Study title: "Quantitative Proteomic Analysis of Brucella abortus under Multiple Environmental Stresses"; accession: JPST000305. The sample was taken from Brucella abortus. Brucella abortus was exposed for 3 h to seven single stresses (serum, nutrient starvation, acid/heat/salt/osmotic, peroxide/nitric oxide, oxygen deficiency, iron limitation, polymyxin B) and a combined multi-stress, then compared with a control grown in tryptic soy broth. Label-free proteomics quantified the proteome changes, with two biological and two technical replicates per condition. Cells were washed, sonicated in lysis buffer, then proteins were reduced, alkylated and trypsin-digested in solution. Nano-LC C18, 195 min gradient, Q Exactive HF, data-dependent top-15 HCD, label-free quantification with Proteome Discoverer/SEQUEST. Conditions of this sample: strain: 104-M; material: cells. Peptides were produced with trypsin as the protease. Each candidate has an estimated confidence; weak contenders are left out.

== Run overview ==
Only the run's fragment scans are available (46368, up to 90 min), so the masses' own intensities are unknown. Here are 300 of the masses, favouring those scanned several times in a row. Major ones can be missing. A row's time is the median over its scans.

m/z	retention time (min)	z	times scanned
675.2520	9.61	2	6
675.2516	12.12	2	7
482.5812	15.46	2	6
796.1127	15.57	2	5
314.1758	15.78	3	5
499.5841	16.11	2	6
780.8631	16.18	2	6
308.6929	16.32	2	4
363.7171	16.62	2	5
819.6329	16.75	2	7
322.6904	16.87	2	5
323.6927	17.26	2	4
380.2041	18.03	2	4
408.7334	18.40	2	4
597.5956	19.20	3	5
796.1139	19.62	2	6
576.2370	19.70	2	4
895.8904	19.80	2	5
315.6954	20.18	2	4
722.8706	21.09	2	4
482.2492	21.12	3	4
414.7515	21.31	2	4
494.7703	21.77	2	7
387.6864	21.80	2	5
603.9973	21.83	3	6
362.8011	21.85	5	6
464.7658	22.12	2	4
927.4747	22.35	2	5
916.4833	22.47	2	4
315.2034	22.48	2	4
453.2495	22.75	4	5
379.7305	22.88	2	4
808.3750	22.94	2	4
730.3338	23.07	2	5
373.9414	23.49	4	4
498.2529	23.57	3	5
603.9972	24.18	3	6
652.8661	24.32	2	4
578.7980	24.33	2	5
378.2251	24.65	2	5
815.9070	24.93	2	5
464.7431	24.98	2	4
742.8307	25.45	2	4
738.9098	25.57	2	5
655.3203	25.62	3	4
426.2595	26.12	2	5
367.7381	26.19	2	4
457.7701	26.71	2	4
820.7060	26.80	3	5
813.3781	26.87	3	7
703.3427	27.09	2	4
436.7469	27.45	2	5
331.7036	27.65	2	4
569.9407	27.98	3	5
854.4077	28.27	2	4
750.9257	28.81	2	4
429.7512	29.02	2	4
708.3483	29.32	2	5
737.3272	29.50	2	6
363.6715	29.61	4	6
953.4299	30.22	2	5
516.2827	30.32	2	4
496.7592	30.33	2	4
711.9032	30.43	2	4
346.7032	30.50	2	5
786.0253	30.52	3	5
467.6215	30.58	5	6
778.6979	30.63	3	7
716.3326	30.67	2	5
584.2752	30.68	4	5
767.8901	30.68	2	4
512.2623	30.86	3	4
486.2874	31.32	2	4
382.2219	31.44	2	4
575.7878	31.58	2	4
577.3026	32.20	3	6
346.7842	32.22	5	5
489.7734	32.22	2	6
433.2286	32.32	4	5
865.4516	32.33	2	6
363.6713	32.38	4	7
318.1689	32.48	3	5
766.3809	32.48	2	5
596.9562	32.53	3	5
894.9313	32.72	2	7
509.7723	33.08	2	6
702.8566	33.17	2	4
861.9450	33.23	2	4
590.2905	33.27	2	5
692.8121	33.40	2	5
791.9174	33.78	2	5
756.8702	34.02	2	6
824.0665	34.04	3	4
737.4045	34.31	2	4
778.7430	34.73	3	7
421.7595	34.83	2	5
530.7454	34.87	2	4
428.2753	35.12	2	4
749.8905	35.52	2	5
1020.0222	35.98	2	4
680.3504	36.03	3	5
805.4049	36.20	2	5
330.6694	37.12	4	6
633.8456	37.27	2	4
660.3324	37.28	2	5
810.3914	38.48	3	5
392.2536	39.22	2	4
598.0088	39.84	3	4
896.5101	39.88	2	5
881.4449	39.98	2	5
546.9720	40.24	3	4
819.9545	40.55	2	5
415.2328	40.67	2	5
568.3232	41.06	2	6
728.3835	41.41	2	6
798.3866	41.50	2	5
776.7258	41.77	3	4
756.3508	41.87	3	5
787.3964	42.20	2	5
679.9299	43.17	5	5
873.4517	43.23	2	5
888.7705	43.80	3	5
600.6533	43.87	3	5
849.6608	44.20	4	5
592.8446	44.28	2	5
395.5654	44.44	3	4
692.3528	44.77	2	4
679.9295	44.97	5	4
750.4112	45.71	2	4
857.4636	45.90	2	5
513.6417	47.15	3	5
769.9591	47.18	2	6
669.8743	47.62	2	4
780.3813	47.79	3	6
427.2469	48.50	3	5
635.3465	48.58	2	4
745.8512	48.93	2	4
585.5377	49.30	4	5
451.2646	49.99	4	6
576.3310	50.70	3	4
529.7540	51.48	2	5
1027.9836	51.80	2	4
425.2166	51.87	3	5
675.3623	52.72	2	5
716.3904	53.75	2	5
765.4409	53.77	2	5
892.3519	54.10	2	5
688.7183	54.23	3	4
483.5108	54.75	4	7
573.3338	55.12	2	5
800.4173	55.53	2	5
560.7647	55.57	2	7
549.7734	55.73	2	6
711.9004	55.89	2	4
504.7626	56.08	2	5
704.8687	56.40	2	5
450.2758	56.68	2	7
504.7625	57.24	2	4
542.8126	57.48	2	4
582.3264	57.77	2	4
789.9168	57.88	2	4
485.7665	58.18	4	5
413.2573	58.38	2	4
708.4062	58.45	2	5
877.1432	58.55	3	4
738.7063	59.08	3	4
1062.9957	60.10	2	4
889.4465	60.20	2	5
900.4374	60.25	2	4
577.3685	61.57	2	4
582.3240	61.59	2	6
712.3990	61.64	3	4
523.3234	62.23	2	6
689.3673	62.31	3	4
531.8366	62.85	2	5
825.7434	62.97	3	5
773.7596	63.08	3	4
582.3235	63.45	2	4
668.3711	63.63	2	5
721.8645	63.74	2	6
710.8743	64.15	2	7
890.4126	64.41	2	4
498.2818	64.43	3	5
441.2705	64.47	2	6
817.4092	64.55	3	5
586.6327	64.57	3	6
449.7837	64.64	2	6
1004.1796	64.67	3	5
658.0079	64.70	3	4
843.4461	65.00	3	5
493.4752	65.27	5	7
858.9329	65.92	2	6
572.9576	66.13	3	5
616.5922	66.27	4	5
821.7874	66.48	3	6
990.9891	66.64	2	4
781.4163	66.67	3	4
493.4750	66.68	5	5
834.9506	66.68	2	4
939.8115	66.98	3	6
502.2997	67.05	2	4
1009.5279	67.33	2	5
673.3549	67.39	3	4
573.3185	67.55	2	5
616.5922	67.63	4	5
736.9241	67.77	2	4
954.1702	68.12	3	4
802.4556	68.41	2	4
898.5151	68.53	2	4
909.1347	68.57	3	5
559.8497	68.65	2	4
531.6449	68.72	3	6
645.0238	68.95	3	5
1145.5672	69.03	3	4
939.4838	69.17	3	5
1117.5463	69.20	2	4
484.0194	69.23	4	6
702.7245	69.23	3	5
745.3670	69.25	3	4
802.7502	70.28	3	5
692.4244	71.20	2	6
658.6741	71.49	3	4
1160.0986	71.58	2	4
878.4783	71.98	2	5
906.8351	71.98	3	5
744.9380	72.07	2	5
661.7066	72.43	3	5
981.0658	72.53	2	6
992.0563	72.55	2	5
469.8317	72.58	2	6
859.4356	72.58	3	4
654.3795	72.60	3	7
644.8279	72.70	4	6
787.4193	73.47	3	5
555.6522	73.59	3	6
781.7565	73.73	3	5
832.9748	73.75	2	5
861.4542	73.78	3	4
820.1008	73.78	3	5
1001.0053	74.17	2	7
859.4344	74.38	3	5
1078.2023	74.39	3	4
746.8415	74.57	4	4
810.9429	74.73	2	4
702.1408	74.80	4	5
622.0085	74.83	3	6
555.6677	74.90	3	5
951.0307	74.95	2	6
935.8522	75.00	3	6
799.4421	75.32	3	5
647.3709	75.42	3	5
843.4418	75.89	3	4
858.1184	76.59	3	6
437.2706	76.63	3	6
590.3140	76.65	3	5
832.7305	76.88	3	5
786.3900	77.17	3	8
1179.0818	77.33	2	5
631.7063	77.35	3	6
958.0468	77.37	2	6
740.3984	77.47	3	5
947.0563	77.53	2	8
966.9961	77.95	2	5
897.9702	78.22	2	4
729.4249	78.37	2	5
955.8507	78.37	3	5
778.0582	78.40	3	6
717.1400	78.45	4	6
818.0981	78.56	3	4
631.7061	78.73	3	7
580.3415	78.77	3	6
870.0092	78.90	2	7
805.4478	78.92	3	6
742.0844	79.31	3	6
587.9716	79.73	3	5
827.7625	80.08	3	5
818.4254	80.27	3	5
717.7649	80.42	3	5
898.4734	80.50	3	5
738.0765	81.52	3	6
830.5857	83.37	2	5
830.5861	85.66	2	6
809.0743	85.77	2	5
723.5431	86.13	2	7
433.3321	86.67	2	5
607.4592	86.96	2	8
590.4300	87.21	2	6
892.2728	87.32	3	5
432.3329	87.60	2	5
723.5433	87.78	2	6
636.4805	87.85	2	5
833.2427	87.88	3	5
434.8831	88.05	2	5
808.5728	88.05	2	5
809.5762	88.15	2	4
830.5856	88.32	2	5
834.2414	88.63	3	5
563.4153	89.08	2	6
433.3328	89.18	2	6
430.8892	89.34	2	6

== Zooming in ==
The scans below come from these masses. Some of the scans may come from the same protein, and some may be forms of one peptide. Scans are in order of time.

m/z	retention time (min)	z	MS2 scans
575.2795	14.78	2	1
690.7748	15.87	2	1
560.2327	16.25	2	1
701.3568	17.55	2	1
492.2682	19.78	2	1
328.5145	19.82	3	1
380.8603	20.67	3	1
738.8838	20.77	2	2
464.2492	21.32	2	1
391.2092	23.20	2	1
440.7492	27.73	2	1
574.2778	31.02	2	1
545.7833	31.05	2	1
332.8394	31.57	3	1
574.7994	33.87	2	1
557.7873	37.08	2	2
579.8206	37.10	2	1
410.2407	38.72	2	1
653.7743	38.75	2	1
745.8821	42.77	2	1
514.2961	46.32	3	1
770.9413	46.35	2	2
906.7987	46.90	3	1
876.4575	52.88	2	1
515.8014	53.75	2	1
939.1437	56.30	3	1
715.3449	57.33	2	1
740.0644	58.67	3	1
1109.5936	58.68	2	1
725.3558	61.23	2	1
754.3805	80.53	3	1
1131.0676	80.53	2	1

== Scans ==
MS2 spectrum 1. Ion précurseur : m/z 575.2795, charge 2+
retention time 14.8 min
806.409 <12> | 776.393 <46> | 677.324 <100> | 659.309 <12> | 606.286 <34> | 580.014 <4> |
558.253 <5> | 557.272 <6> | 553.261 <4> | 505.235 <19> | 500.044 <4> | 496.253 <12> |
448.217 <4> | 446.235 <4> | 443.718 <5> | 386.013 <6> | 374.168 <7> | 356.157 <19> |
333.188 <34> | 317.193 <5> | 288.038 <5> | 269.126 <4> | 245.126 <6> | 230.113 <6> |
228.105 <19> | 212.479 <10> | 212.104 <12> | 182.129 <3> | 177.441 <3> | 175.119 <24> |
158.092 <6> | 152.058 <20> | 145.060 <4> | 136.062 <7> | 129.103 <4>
Explained peaks: 175.119: y1, 333.188: y3, 448.217: y4, 505.235: y5, 606.286: y6, 677.324: y7, 776.393: y8, 145.060: b2, 374.168: b4, 158.092: y1-NH3, 659.309: y7-H2O, 356.157: b4-H2O, 212.104: internal TQ-H2O, 230.113: internal TQ
Ranked matches:
- SGTQVATGDTGR (prob. 0.99)

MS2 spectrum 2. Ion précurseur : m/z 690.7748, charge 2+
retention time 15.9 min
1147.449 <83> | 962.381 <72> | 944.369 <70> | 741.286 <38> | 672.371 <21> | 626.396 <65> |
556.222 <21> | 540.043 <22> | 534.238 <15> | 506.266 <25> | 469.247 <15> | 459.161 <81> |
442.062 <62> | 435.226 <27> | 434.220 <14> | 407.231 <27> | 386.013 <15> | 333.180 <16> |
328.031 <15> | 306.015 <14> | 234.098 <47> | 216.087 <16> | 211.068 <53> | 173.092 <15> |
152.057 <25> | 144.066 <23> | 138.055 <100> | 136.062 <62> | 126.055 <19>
Explained peaks: none
Ranked matches: unknown

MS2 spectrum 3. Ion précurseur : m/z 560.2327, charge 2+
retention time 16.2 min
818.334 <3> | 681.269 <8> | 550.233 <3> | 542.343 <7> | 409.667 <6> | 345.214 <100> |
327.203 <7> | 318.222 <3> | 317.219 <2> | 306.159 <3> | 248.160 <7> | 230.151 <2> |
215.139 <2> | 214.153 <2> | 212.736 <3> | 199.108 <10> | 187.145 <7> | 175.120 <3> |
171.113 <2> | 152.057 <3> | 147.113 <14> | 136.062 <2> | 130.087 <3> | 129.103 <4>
Explained peaks: 175.120: y1, 306.159: y2, 550.233: y4, 681.269: y5, 818.334: y6, 409.667: y6++
Ranked matches:
- ATEHMDEMR (prob. 0.90)

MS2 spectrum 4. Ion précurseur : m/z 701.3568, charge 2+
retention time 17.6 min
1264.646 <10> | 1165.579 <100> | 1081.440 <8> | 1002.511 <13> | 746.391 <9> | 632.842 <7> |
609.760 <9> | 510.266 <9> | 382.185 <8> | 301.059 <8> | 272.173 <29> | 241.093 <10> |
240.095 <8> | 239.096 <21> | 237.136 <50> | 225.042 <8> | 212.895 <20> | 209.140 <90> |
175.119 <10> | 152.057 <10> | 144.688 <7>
Explained peaks: 175.119: y1, 510.266: y4, 746.391: y6, 1002.511: y9, 1165.579: y10, 1264.646: y11, 237.136: b2, 382.185: b3-H2O, 209.140: a2
Ranked matches:
- HVYGAQHVTYAR (prob. 0.99)

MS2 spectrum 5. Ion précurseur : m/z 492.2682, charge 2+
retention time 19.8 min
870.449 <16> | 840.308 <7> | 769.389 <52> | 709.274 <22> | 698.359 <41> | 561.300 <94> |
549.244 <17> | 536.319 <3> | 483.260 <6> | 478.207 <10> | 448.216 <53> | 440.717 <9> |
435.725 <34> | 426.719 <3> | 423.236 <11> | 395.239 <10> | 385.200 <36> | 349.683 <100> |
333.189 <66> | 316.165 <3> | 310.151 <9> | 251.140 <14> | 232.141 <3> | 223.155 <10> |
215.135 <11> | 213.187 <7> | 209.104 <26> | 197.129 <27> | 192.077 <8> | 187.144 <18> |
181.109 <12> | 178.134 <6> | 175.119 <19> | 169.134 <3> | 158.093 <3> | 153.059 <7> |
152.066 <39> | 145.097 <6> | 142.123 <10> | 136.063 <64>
Explained peaks: 175.119: y1, 232.141: y2, 333.189: y3, 448.216: y4, 561.300: y5, 698.359: y6, 349.683: y6++, 769.389: y7, 385.200: y7++, 870.449: y8, 435.725: y8++, 423.236: b4, 536.319: b5, 158.093: y1-NH3, 316.165: y3-NH3, 426.719: y8-H2O++, 197.129: b2-H2O, 187.144: a2, 395.239: a4, 483.260: precursor-H2O++, 181.109: internal AH-CO, 209.104: internal AH, 310.151: internal TAH
Ranked matches:
- LTAHLDTGR (prob. 0.99)

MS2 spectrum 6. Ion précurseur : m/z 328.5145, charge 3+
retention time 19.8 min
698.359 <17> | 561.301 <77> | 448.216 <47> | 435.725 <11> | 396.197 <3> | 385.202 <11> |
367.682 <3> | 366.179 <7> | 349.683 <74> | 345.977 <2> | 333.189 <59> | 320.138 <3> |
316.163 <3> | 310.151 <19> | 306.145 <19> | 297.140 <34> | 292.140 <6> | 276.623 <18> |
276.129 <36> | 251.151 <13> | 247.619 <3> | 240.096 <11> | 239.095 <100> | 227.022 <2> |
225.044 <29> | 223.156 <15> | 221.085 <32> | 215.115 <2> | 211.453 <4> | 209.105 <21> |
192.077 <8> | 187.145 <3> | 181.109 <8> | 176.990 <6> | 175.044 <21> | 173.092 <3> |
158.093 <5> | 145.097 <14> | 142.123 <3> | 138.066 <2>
The same neutral mass as scan 5, in a different charge state and at about the same time. The peaks in common include scan 5's y3, y4, y5, y6, y6++, y7++ and y8++.
Explained peaks: 333.189: y3, 448.216: y4, 561.301: y5, 698.359: y6, 349.683: y6++, 385.202: y7++, 435.725: y8++, 158.093: y1-NH3, 215.115: y2-NH3, 316.163: y3-NH3, 187.145: a2, 145.097: internal TA-CO, 173.092: internal TA, 181.109: internal AH-CO, 209.105: internal AH, 223.156: internal HL-CO, 251.151: internal HL, 292.140: internal TAH-H2O, 310.151: internal TAH, 366.179: internal HLD
Ranked matches:
- LTAHLDTGR (prob. 0.99)

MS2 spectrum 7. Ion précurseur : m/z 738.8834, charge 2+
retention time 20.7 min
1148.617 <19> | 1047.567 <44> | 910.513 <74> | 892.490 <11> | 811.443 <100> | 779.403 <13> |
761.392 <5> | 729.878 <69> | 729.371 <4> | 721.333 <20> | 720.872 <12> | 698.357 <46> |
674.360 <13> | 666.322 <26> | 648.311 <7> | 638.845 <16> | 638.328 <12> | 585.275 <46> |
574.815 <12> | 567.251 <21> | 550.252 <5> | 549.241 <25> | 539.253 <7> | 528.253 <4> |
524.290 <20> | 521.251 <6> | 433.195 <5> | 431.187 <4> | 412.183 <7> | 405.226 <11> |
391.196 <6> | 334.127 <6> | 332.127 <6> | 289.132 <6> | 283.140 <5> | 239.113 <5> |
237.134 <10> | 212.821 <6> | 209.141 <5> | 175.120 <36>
Explained peaks: 175.120: y1, 391.196: y3, 528.253: y4, 585.275: y5, 698.357: y6, 811.443: y7, 910.513: y8, 1047.567: y9, 524.290: y9++, 1148.617: y10, 574.815: y10++, 638.845: y12++, 674.360: y13++, 567.251: b6, 666.322: b7, 779.403: b8, 892.490: b9, 412.183: b5-H2O, 549.241: b6-H2O, 648.311: b7-H2O, 761.392: b8-H2O, 638.328: a7, 729.878: precursor-H2O++, 209.141: internal HV-CO, 237.134: internal HV, 239.113: internal TH
Ranked matches:
- EAGATHVILGHSER (prob. 0.99)

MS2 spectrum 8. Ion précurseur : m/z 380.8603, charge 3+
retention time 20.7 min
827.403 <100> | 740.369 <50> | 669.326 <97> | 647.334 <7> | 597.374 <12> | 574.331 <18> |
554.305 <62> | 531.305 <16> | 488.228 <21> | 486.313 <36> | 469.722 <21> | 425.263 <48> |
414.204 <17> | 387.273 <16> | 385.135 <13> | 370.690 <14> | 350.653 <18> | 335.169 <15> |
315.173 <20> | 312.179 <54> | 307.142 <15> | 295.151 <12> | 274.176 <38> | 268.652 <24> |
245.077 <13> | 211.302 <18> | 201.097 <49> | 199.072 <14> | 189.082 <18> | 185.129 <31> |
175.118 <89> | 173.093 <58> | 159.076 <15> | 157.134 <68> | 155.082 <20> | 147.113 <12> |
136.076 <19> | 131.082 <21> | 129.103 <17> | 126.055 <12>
Explained peaks: 175.118: y1, 312.179: y2, 425.263: y3, 554.305: y4, 669.326: y5, 335.169: y5++, 740.369: y6, 370.690: y6++, 827.403: y7, 414.204: y7++, 185.129: b2, 295.151: y2-NH3, 268.652: y4-H2O++, 469.722: y8-H2O++, 157.134: a2, 131.082: internal SA-CO, 159.076: internal SA, 245.077: internal DE
Ranked matches:
- LAESADELHR (prob. 0.99)

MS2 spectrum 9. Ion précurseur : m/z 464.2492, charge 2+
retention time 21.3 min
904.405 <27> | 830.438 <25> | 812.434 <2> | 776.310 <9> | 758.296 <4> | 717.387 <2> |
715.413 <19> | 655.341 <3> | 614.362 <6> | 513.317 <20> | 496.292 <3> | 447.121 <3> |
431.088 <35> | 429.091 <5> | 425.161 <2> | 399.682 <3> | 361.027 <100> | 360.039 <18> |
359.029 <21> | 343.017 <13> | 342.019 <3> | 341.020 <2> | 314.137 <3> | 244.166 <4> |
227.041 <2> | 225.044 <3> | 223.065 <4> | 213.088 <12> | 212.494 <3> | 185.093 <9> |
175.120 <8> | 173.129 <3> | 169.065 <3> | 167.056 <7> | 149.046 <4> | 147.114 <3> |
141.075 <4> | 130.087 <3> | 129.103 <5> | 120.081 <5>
Explained peaks: 175.120: y1, 513.317: y4, 614.362: y5, 715.413: y6, 830.438: y7, 213.088: b2, 314.137: b3, 496.292: y4-NH3, 812.434: y7-H2O, 185.093: a2
Ranked matches:
- PDTTPQLR (prob. 0.99)

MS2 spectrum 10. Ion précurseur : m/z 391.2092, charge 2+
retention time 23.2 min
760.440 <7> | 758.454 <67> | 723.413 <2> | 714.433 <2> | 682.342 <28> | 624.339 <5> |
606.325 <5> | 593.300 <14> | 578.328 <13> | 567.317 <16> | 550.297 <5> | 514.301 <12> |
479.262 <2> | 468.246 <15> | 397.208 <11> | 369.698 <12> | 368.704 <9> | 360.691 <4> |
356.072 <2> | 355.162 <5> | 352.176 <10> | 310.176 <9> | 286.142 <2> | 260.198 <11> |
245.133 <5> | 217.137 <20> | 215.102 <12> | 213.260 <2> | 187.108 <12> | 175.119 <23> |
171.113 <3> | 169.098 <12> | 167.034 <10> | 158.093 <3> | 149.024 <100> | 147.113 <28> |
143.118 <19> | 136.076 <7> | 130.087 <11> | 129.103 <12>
Explained peaks: 147.113: y1, 310.176: y2, 397.208: y3, 468.246: y4, 567.317: y5, 682.342: y6, 215.102: b2, 129.103: y1-H2O, 130.087: y1-NH3, 550.297: y5-NH3, 187.108: a2, 286.142: internal DVA, 136.076: Imm-Y
Ranked matches:
- VDVASYK (prob. 0.99)

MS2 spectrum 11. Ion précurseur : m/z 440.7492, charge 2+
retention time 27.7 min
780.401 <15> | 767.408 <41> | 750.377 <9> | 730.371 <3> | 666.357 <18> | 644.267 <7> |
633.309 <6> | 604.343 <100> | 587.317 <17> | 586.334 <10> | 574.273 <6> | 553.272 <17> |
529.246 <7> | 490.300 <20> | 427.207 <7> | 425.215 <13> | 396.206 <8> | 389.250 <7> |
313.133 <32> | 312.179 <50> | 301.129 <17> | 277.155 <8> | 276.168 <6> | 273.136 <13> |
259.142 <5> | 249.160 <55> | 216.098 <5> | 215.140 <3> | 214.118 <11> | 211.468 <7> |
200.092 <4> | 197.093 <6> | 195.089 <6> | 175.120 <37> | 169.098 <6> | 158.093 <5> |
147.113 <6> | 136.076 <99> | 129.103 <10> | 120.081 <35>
Explained peaks: 175.120: y1, 276.168: y2, 389.250: y3, 490.300: y4, 604.343: y5, 767.408: y6, 277.155: b2, 158.093: y1-NH3, 586.334: y5-H2O, 750.377: y6-NH3, 259.142: b2-H2O, 587.317: b5-H2O, 249.160: a2, 215.140: internal TL, 216.098: internal NT, 136.076: Imm-Y
Ranked matches:
- LYNTLTR (prob. 0.99)
Likely co-fragmented peptide: VNIQSYR (2+), giving 214.118: b2, 425.215: y3, 553.272: y4, 666.357: y5, 780.401: y6

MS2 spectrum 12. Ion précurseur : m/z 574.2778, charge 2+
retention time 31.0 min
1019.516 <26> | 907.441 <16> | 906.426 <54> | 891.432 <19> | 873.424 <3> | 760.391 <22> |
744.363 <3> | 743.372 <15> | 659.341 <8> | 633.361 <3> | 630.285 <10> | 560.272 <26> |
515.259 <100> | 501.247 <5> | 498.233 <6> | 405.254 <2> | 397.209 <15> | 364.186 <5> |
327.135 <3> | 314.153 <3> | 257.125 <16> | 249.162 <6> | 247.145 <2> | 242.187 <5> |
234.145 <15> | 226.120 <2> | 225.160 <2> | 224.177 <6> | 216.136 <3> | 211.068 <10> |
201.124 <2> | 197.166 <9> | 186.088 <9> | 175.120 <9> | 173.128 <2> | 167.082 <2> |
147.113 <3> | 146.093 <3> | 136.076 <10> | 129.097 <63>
Explained peaks: 147.113: y1, 234.145: y2, 397.209: y3, 560.272: y4, 659.341: y5, 760.391: y6, 891.432: y7, 257.125: b3, 216.136: y2-H2O, 873.424: y7-H2O, 501.247: y8-H2O++, 364.186: internal TVY, 136.076: Imm-Y
Ranked matches:
- AGQMTVYYSK (prob. 0.99)
Likely co-fragmented peptide: KLYLDPNER (2+), giving 175.120: y1, 242.187: b2, 515.259: y4, 630.285: y5, 633.361: b5, 743.372: y6, 1019.516: y8

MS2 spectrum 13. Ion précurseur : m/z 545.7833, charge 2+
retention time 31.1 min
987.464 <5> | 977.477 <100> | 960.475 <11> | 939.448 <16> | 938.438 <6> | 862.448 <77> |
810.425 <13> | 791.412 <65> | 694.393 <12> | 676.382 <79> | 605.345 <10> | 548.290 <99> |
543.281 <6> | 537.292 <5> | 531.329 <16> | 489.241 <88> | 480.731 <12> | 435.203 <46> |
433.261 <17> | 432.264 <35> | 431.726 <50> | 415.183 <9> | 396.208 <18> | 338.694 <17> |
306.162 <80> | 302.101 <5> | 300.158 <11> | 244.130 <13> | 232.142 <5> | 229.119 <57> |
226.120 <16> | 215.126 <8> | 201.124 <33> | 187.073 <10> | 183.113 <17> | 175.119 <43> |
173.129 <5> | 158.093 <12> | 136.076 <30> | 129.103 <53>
Explained peaks: 175.119: y1, 306.162: y2, 435.203: y3, 548.290: y4, 676.382: y5, 338.694: y5++, 791.412: y6, 396.208: y6++, 862.448: y7, 431.726: y7++, 977.477: y8, 489.241: y8++, 229.119: b2, 300.158: b3, 415.183: b4, 543.281: b5, 158.093: y1-NH3, 480.731: y8-NH3++, 201.124: a2, 187.073: internal DA, 244.130: internal DK, 302.101: internal DAD
Ranked matches:
- IDADKLEMR (prob. 0.99)

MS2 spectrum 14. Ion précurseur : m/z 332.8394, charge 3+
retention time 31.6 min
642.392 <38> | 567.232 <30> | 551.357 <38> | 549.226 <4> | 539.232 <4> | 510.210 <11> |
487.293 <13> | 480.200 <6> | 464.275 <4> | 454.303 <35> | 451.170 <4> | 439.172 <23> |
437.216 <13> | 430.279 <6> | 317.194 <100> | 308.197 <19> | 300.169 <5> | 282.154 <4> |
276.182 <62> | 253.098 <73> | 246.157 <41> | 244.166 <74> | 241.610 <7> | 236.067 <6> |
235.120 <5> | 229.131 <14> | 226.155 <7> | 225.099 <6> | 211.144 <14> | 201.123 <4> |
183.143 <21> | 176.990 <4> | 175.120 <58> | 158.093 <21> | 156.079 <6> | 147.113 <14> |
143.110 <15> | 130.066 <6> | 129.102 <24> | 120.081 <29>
Explained peaks: 175.120: y1, 246.157: y2, 317.194: y3, 430.279: y4, 439.172: b3, 510.210: b4, 567.232: b5, 158.093: y1-NH3, 229.131: y2-NH3, 300.169: y3-NH3, 549.226: b5-H2O, 225.099: a2
Ranked matches:
- DHWAGLAAR (prob. 0.99)

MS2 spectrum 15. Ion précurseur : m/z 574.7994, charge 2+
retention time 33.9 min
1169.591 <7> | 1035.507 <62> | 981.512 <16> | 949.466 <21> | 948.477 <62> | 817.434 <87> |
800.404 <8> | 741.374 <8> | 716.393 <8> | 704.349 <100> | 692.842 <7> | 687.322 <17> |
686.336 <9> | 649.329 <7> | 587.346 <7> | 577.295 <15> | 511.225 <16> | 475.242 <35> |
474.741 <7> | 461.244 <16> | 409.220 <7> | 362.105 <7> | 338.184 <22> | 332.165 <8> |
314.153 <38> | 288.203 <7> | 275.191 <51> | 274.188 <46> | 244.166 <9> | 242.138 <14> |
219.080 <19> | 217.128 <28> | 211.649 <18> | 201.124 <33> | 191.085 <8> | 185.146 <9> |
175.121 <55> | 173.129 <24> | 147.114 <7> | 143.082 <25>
Explained peaks: 175.121: y1, 338.184: y2, 475.242: y3, 704.349: y5, 817.434: y6, 409.220: y6++, 948.477: y7, 474.741: y7++, 1035.507: y8, 201.124: b2, 332.165: b3, 686.336: y5-H2O, 687.322: y5-NH3, 800.404: y6-NH3, 314.153: b3-H2O, 173.129: a2, 191.085: internal SM-CO, 219.080: internal SM
Ranked matches:
- LSMLQTHYR (prob. 0.99)

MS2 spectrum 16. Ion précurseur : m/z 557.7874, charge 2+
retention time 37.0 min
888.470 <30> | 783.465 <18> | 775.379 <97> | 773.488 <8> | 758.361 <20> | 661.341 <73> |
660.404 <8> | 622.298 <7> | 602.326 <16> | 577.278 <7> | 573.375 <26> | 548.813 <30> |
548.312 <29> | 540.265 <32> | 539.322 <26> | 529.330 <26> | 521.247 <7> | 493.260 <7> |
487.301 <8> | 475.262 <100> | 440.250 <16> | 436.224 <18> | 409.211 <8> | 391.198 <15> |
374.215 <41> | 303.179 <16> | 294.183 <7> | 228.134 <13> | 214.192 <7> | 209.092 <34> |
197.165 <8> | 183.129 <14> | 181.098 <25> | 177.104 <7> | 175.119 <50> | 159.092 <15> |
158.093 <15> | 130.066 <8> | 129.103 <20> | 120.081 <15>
Explained peaks: 175.119: y1, 303.179: y2, 374.215: y3, 475.262: y4, 661.341: y5, 775.379: y6, 888.470: y7, 493.260: y8++, 158.093: y1-NH3, 758.361: y6-NH3, 209.092: b2-H2O, 436.224: b4-H2O, 622.298: b5-H2O, 228.134: internal IN, 159.092: Imm-W
Ranked matches:
- EPINWTAQR (prob. 0.99)

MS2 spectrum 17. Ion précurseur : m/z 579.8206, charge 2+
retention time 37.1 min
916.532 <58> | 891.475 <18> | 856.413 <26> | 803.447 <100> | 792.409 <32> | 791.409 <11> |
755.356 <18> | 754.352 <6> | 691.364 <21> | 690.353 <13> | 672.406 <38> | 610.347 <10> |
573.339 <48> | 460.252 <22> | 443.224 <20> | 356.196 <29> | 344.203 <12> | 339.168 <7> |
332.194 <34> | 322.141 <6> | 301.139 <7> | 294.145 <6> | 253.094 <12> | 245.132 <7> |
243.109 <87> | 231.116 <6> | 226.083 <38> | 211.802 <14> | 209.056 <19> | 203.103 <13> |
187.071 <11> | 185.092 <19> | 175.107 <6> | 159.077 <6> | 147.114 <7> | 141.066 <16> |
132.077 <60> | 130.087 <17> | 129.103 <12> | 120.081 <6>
Explained peaks: 147.114: y1, 332.194: y3, 460.252: y4, 573.339: y5, 672.406: y6, 803.447: y7, 916.532: y8, 243.109: b2, 356.196: b3, 129.103: y1-H2O, 130.087: y1-NH3, 443.224: y4-NH3, 226.083: b2-NH3, 339.168: b3-NH3, 231.116: internal MV, 245.132: internal IM, 344.203: internal IMV
Ranked matches:
- NQIMVLQGQK (prob. 0.99)

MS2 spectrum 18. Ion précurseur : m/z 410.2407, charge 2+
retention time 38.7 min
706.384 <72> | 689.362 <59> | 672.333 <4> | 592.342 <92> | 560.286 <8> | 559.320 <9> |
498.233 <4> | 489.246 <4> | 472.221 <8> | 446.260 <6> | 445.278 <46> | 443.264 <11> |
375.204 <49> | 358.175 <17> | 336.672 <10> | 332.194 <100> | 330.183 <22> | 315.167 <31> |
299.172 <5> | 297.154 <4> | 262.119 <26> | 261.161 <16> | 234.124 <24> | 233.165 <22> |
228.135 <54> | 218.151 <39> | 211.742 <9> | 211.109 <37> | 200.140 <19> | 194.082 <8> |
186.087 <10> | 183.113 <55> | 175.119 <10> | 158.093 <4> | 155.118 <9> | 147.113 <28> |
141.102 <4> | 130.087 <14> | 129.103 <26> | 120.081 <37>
Explained peaks: 147.113: y1, 218.151: y2, 332.194: y3, 445.278: y4, 592.342: y5, 706.384: y6, 228.135: b2, 375.204: b3, 129.103: y1-H2O, 130.087: y1-NH3, 315.167: y3-NH3, 689.362: y6-NH3, 211.109: b2-NH3, 358.175: b3-NH3, 200.140: a2, 158.093: internal NA-CO, 186.087: internal NA, 233.165: internal FI-CO, 234.124: internal NF-CO, 261.161: internal FI, 262.119: internal NF, 299.172: internal INA, 489.246: internal NFIN, 120.081: Imm-F
Ranked matches:
- LNFINAK (prob. 0.99)

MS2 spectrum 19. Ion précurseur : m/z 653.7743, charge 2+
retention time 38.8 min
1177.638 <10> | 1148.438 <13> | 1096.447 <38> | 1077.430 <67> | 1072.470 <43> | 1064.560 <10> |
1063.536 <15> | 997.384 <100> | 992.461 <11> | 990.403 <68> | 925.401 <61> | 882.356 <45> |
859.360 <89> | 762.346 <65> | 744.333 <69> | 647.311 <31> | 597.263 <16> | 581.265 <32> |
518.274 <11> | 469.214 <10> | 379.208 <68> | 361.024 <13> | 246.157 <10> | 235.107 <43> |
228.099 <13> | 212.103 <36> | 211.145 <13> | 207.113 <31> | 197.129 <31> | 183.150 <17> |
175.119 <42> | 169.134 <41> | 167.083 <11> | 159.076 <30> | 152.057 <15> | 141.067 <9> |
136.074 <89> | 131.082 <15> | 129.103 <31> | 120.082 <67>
Explained peaks: 175.119: y1, 379.208: y3, 581.265: y5, 744.333: y6, 859.360: y7, 990.403: y8, 1077.430: y9, 159.076: b2, 141.067: b2-H2O, 212.103: b3-H2O, 131.082: a2, 120.082: Imm-F, 136.074: Imm-Y
Ranked matches:
- ASASMDYSDGFR (prob. 0.99)

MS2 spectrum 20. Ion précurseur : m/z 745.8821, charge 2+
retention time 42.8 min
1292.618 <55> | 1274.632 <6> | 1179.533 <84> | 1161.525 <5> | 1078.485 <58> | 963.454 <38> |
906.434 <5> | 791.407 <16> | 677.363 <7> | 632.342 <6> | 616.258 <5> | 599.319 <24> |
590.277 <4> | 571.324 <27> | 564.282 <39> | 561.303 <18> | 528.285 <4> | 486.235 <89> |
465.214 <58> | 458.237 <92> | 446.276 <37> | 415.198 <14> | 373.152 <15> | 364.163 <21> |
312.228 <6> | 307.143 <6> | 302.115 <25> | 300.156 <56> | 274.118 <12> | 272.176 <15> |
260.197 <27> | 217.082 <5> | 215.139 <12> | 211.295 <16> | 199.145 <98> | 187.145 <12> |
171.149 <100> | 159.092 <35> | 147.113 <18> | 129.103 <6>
Explained peaks: 147.113: y1, 307.143: y2, 364.163: y3, 465.214: y4, 564.282: y5, 677.363: y6, 791.407: y7, 906.434: y8, 963.454: y9, 1078.485: y10, 1179.533: y11, 590.277: y11++, 1292.618: y12, 199.145: b2, 312.228: b3, 129.103: y1-H2O, 1161.525: y11-H2O, 171.149: a2, 187.145: internal LT-CO, 215.139: internal LT, 217.082: internal TD
Ranked matches:
- VVLTDGDNIVTGC[Carbamidomethyl]K (prob. 0.99)

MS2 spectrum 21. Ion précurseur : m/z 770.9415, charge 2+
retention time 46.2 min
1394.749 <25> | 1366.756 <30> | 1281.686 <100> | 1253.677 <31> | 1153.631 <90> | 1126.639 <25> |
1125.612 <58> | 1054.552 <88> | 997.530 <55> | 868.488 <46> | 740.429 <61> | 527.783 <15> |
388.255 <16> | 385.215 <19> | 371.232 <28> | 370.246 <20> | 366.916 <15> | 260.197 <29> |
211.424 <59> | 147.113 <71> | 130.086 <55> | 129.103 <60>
Explained peaks: 147.113: y1, 260.197: y2, 388.255: y3, 385.215: b3, 740.429: b6, 868.488: b7, 997.530: b8, 1054.552: b9, 527.783: b9++, 1153.631: b10, 1281.686: b11, 1394.749: b12, 129.103: y1-H2O, 130.086: y1-NH3, 370.246: y3-H2O, 371.232: y3-NH3, 1253.677: y11-H2O
Ranked matches:
- IRDELLQEGVQLK (prob. 0.99)

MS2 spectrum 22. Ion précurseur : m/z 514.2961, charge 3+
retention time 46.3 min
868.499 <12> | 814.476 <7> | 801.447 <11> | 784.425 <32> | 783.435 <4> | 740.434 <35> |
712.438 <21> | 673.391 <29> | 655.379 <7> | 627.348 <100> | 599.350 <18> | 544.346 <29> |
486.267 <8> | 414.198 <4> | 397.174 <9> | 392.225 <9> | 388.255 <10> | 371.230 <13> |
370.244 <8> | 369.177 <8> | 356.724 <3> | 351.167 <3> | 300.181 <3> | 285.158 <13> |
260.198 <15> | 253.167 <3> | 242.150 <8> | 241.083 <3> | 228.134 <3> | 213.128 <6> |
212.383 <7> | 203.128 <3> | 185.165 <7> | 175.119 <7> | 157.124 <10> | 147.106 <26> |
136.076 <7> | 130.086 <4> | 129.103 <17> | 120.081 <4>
The same neutral mass as scan 21, at another charge and at about the same time. The peaks in common include scan 21's b6, b7, y2 and y3.
Explained peaks: 260.198: y2, 388.255: y3, 544.346: y5, 673.391: y6, 801.447: y7, 627.348: b5, 740.434: b6, 868.499: b7, 129.103: y1-H2O, 130.086: y1-NH3, 370.244: y3-H2O, 371.230: y3-NH3, 655.379: y6-H2O, 783.435: y7-H2O, 784.425: y7-NH3, 392.225: y7-H2O++, 253.167: b2-NH3, 599.350: a5, 712.438: a6, 228.134: internal VQ, 242.150: internal LQ, 285.158: internal GVQ, 414.198: internal QEGV
Ranked matches:
- IRDELLQEGVQLK (prob. 0.99)

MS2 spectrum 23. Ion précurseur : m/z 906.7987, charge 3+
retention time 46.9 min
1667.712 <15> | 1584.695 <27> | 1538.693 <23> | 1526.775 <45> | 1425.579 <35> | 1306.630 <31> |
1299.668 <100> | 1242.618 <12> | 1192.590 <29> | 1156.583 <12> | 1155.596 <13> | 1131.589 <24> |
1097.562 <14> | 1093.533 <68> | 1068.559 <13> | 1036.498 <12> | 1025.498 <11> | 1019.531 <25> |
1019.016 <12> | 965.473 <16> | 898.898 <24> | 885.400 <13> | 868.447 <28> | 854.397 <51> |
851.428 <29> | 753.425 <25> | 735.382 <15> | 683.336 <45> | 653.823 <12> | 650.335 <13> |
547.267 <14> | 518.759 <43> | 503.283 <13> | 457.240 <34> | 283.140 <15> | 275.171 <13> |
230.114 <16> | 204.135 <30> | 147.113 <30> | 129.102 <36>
Explained peaks: 147.113: y1, 204.135: y2, 275.171: y3, 503.283: y5, 753.425: y7, 868.447: y8, 1068.559: y10, 1155.596: y11, 1242.618: y12, 1299.668: y13, 650.335: y13++, 735.382: y15++, 1526.775: y16, 1131.589: y24++, 457.240: b5, 683.336: b7, 851.428: b9, 965.473: b10, 1036.498: b11, 518.759: b11++, 1093.533: b12, 547.267: b12++, 1192.590: b13, 1306.630: b15, 653.823: b15++, 129.102: y1-H2O, 283.140: internal PAN
Ranked matches:
- KGAEAPEPANAGVGGIGSSSIDHIDIAGK (prob. 0.99)

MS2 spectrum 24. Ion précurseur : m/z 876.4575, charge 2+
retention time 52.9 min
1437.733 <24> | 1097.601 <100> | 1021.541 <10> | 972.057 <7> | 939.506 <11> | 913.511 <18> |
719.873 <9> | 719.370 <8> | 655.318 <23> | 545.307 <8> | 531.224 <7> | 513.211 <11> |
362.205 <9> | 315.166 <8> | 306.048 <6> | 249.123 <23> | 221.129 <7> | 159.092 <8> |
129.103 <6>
Explained peaks: 913.511: y9, 1097.601: y11, 1437.733: y14, 719.370: y14++, 315.166: b3, 655.318: b6, 159.092: Imm-W, 719.873: y14++ 13C
Ranked matches:
- KGEPGWPSPAGIETLGR (prob. 0.60)

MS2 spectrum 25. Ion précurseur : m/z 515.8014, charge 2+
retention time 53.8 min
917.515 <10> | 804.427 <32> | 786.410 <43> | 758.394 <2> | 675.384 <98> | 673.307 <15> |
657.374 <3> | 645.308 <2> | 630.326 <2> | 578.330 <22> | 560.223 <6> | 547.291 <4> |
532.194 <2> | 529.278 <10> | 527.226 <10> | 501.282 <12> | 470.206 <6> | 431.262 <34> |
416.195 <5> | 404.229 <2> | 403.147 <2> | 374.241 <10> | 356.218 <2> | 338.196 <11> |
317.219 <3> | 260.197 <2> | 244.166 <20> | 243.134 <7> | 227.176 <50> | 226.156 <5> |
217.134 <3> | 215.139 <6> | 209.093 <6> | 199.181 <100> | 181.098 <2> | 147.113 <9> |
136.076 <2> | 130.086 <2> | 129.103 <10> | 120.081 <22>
Explained peaks: 147.113: y1, 260.197: y2, 317.219: y3, 374.241: y4, 431.262: y5, 578.330: y6, 675.384: y7, 338.196: y7++, 804.427: y8, 917.515: y9, 227.176: b2, 356.218: b3, 129.103: y1-H2O, 130.086: y1-NH3, 786.410: y8-H2O, 199.181: a2, 215.139: internal LE-CO, 243.134: internal LE, 416.195: internal PFGGG, 529.278: internal PFGGGL, 120.081: Imm-F
Ranked matches:
- LLEPFGGGLK (prob. 0.99)

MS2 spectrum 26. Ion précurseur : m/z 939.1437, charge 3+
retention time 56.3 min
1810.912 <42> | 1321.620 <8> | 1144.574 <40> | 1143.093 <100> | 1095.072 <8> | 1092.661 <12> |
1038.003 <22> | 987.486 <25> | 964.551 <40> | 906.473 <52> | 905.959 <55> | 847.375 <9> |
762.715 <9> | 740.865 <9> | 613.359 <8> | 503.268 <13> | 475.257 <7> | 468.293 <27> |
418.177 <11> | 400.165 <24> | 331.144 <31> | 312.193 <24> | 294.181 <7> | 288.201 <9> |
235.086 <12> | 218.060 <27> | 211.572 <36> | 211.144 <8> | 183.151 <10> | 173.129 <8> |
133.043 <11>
Explained peaks: 468.293: y4, 964.551: y10, 1092.661: y11, 1810.912: y18, 905.959: y18++, 987.486: y19++, 1038.003: y20++, 1143.093: y22++, 418.177: b4, 400.165: b4-H2O, 173.129: a2, 183.151: internal LP-CO, 211.144: internal LP, 218.060: internal C[Carbamidomethyl]G, 294.181: internal PLT-H2O, 312.193: internal PLT, 331.144: internal LC[Carbamidomethyl]G, 475.257: internal PLTY, 133.043: Imm-C(cam)
Ranked matches:
- SLC[Carbamidomethyl]GLPLTYPSTTGC[Carbamidomethyl]DKPVSGGVPVRP (prob. 0.90)

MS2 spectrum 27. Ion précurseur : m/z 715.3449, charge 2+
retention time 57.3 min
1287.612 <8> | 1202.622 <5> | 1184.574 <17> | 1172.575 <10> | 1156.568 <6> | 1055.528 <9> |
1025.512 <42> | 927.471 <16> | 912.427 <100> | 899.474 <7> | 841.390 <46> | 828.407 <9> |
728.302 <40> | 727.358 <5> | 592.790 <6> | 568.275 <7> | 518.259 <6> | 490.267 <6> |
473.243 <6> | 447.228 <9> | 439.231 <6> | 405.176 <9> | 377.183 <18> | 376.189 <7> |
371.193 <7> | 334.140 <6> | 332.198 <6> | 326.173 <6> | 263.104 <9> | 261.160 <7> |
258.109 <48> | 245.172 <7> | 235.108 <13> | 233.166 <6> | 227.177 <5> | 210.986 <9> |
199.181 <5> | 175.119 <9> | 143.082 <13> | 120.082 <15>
Explained peaks: 175.119: y1, 439.231: y3, 568.275: y4, 728.302: y5, 841.390: y6, 912.427: y7, 1025.512: y8, 1172.575: y9, 1287.612: y10, 143.082: b2, 258.109: b3, 405.176: b4, 518.259: b5, 377.183: a4, 490.267: a5, 233.166: internal FL-CO, 235.108: internal DF-CO, 261.160: internal FL, 263.104: internal DF, 332.198: internal FLA, 334.140: internal ADF, 376.189: internal DFL, 447.228: internal ADFL, 120.082: Imm-F
Ranked matches:
- AADFLAIC[Carbamidomethyl]ETYR (prob. 0.99)
Likely co-fragmented peptide: LC[Carbamidomethyl]RPAETVQELL (2+), giving 727.358: b6, 828.407: b7, 927.471: b8, 1055.528: b9, 1184.574: b10

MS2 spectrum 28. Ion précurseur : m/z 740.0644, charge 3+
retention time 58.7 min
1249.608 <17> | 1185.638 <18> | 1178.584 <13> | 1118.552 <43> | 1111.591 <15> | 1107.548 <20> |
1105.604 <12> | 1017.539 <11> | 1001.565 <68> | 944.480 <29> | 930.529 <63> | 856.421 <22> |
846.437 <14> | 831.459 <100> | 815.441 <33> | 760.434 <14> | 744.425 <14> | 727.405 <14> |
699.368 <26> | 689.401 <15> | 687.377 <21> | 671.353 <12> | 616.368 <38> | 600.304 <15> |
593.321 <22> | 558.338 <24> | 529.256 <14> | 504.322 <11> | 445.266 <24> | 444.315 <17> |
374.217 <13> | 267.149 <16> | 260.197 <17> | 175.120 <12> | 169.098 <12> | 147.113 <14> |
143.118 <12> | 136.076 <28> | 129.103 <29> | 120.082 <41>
Explained peaks: 147.113: y1, 260.197: y2, 444.315: y4, 616.368: y6, 744.425: y7, 831.459: y8, 930.529: y9, 1001.565: y10, 600.304: b6, 699.368: b7, 846.437: b8, 1118.552: b11, 129.103: y1-H2O, 727.405: y7-NH3, 120.082: Imm-F
Ranked matches:
- DKEGVAVFTGNVAVSQGDALLK (prob. 0.99)
Likely co-fragmented peptide: LKQDADNAIAAYEQELAQAR (3+), giving 175.120: y1, 374.217: y3, 558.338: y5, 687.377: y6, 815.441: y7, 856.421: b8, 944.480: y8, 1107.548: y9, 1178.584: y10

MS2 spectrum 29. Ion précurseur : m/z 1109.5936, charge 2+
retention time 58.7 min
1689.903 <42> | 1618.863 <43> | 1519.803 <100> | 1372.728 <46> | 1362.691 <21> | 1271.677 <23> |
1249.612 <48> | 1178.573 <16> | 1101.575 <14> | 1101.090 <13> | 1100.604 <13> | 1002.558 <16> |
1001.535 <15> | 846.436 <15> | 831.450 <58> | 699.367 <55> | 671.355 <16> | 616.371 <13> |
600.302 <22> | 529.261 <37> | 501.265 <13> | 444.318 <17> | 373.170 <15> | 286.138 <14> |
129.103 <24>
Same neutral mass as scan 28, at another charge and at about the same time. The peaks in common include scan 28's b6, b7, b8, y4, y6 and y8.
Explained peaks: 444.318: y4, 616.371: y6, 831.450: y8, 1271.677: y13, 1372.728: y14, 1519.803: y15, 1618.863: y16, 1689.903: y17, 373.170: b3, 529.261: b5, 600.302: b6, 699.367: b7, 846.436: b8, 129.103: y1-H2O, 501.265: a5, 1100.604: precursor-H2O++, 1101.090: precursor-NH3++, 286.138: internal EGV
Ranked matches:
- DKEGVAVFTGNVAVSQGDALLK (prob. 0.90)

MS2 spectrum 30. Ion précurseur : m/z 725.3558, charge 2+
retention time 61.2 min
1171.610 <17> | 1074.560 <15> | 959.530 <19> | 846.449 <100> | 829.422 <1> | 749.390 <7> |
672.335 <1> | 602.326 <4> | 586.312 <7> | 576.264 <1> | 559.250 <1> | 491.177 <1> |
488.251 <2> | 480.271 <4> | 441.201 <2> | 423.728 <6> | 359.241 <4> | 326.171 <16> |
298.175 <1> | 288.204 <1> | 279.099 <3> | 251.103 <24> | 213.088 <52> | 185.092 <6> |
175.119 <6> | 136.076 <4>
Explained peaks: 175.119: y1, 288.204: y2, 359.241: y3, 602.326: y5, 749.390: y6, 846.449: y7, 423.728: y7++, 959.530: y8, 480.271: y8++, 1074.560: y9, 1171.610: y10, 586.312: y10++, 279.099: b2, 491.177: b4, 829.422: y7-NH3, 251.103: a2, 185.092: internal PD-CO, 213.088: internal PD, 326.171: internal PDL, 559.250: internal PFNEA, 672.335: internal PFNEAI, 136.076: Imm-Y
Ranked matches:
- DYPDLPFNEAIR (prob. 0.99)

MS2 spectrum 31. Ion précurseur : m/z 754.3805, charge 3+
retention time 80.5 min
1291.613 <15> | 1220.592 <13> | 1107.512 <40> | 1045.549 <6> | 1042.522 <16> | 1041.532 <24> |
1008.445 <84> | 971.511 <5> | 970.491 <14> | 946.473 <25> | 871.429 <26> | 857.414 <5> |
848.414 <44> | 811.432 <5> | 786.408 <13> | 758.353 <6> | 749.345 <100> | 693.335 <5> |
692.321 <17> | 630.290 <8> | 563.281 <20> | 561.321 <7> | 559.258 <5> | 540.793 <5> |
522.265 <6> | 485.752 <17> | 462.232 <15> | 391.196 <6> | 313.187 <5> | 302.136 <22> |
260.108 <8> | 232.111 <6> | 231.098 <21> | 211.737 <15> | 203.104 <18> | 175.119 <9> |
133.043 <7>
Explained peaks: 175.119: y1, 391.196: y3, 462.232: y4, 563.281: y5, 692.321: y6, 749.345: y7, 848.414: y8, 1008.445: y9, 1107.512: y10, 1220.592: y11, 231.098: b2, 302.136: b3, 559.258: b5, 630.290: b6, 758.353: b8, 871.429: b9, 1041.532: b11, 203.104: a2, 232.111: internal VC[Carbamidomethyl]-CO, 260.108: internal VC[Carbamidomethyl], 313.187: internal AAGL, 133.043: Imm-C(cam)
Ranked matches:
- TEAAWAAGLVAIVC[Carbamidomethyl]VGETASER (prob. 0.99)

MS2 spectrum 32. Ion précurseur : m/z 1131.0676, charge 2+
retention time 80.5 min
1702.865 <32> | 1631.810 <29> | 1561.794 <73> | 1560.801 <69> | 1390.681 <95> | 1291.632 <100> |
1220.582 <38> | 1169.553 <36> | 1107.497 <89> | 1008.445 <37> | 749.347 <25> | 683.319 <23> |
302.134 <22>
Same neutral mass as scan 31, at another charge and at about the same time. The peaks in common include that scan's b3, y7, y9, y10 and y11.
Explained peaks: 749.347: y7, 1008.445: y9, 1107.497: y10, 1220.582: y11, 1291.632: y12, 1390.681: y13, 1560.801: y15, 1631.810: y16, 1702.865: y17, 302.134: b3, 683.319: b7-H2O, 1561.794: y15 13C
Ranked matches:
- TEAAWAAGLVAIVC[Carbamidomethyl]VGETASER (prob. 0.90)

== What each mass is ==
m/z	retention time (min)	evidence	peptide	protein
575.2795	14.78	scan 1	SGTQVATGDTGR	Organic solvent tolerance-like N-terminal domain-containing protein (Q57FM0)
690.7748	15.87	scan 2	not assigned	-
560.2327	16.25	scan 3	ATEHMDEMR	cysS
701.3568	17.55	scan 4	HVYGAQHVTYAR	cysS
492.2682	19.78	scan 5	LTAHLDTGR	Organic solvent tolerance-like N-terminal domain-containing protein (Q57FM0)
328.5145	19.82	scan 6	LTAHLDTGR	Organic solvent tolerance-like N-terminal domain-containing protein (Q57FM0)
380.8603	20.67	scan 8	LAESADELHR	cysS
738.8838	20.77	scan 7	EAGATHVILGHSER	tpiA
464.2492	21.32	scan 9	PDTTPQLR	cysS
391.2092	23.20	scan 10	VDVASYK	cysS
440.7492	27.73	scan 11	LYNTLTR	cysS
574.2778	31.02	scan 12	AGQMTVYYSK	Organic solvent tolerance-like N-terminal domain-containing protein (Q57FM0)
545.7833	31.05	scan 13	IDADKLEMR	Organic solvent tolerance-like N-terminal domain-containing protein (Q57FM0)
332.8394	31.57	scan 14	DHWAGLAAR	cysS
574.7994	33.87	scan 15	LSMLQTHYR	cysS
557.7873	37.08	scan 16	EPINWTAQR	cysS
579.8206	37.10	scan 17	NQIMVLQGQK	Organic solvent tolerance-like N-terminal domain-containing protein (Q57FM0)
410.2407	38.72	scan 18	LNFINAK	cysS
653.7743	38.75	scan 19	ASASMDYSDGFR	anmK
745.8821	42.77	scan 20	VVLTDGDNIVTGC[Carbamidomethyl]K	Organic solvent tolerance-like N-terminal domain-containing protein (Q57FM0)
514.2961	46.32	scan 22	IRDELLQEGVQLK	cysS
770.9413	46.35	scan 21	IRDELLQEGVQLK	cysS
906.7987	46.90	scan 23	KGAEAPEPANAGVGGIGSSSIDHIDIAGK	Organic solvent tolerance-like N-terminal domain-containing protein (Q57FM0)
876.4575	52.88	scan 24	KGEPGWPSPAGIETLGR (uncertain)	cysS, if the peptide is right
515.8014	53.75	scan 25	LLEPFGGGLK	cysS
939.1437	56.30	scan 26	SLC[Carbamidomethyl]GLPLTYPSTTGC[Carbamidomethyl]DKPVSGGVPVRP	anmK
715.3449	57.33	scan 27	AADFLAIC[Carbamidomethyl]ETYR	tpiA
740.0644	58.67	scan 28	DKEGVAVFTGNVAVSQGDALLK	Organic solvent tolerance-like N-terminal domain-containing protein (Q57FM0)
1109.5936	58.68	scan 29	DKEGVAVFTGNVAVSQGDALLK	Organic solvent tolerance-like N-terminal domain-containing protein (Q57FM0)
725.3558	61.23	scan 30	DYPDLPFNEAIR	cysS
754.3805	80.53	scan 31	TEAAWAAGLVAIVC[Carbamidomethyl]VGETASER	tpiA
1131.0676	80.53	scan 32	TEAAWAAGLVAIVC[Carbamidomethyl]VGETASER	tpiA

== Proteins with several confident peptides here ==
- Scans 1, 5, 6, 12, 13, 17, 20, 23, 28 and 29: 8 peptides of Organic solvent tolerance-like N-terminal domain-containing protein (BruAb1_0152, Q57FM0). These scans cover residues 47-87, 90-118, 123-134 and 139-171 of its 204 residues.
- Scans 3, 4, 8, 9, 10, 11, 14, 15, 16, 18, 21, 22, 25 and 30: 13 peptides of Cysteine--tRNA ligase (cysS, Q57E65). These scans cover residues 2-16, 62-73, 89-100, 128-136, 187-193, 238-247, 334-370, 462-468 and 476-488 of its 506 residues. Scan 24 may belong here too.
- Scans 7, 27, 31 and 32: 3 peptides of Triosephosphate isomerase (tpiA, Q57D01). These scans cover residues 89-102, 117-138 and 241-252 of its 254 residues.
- Scans 19 and 26: 2 peptides of Anhydro-N-acetylmuramic acid kinase (anmK, Q57DI4). These scans cover residues 36-47 and 347-373 of its 373 residues.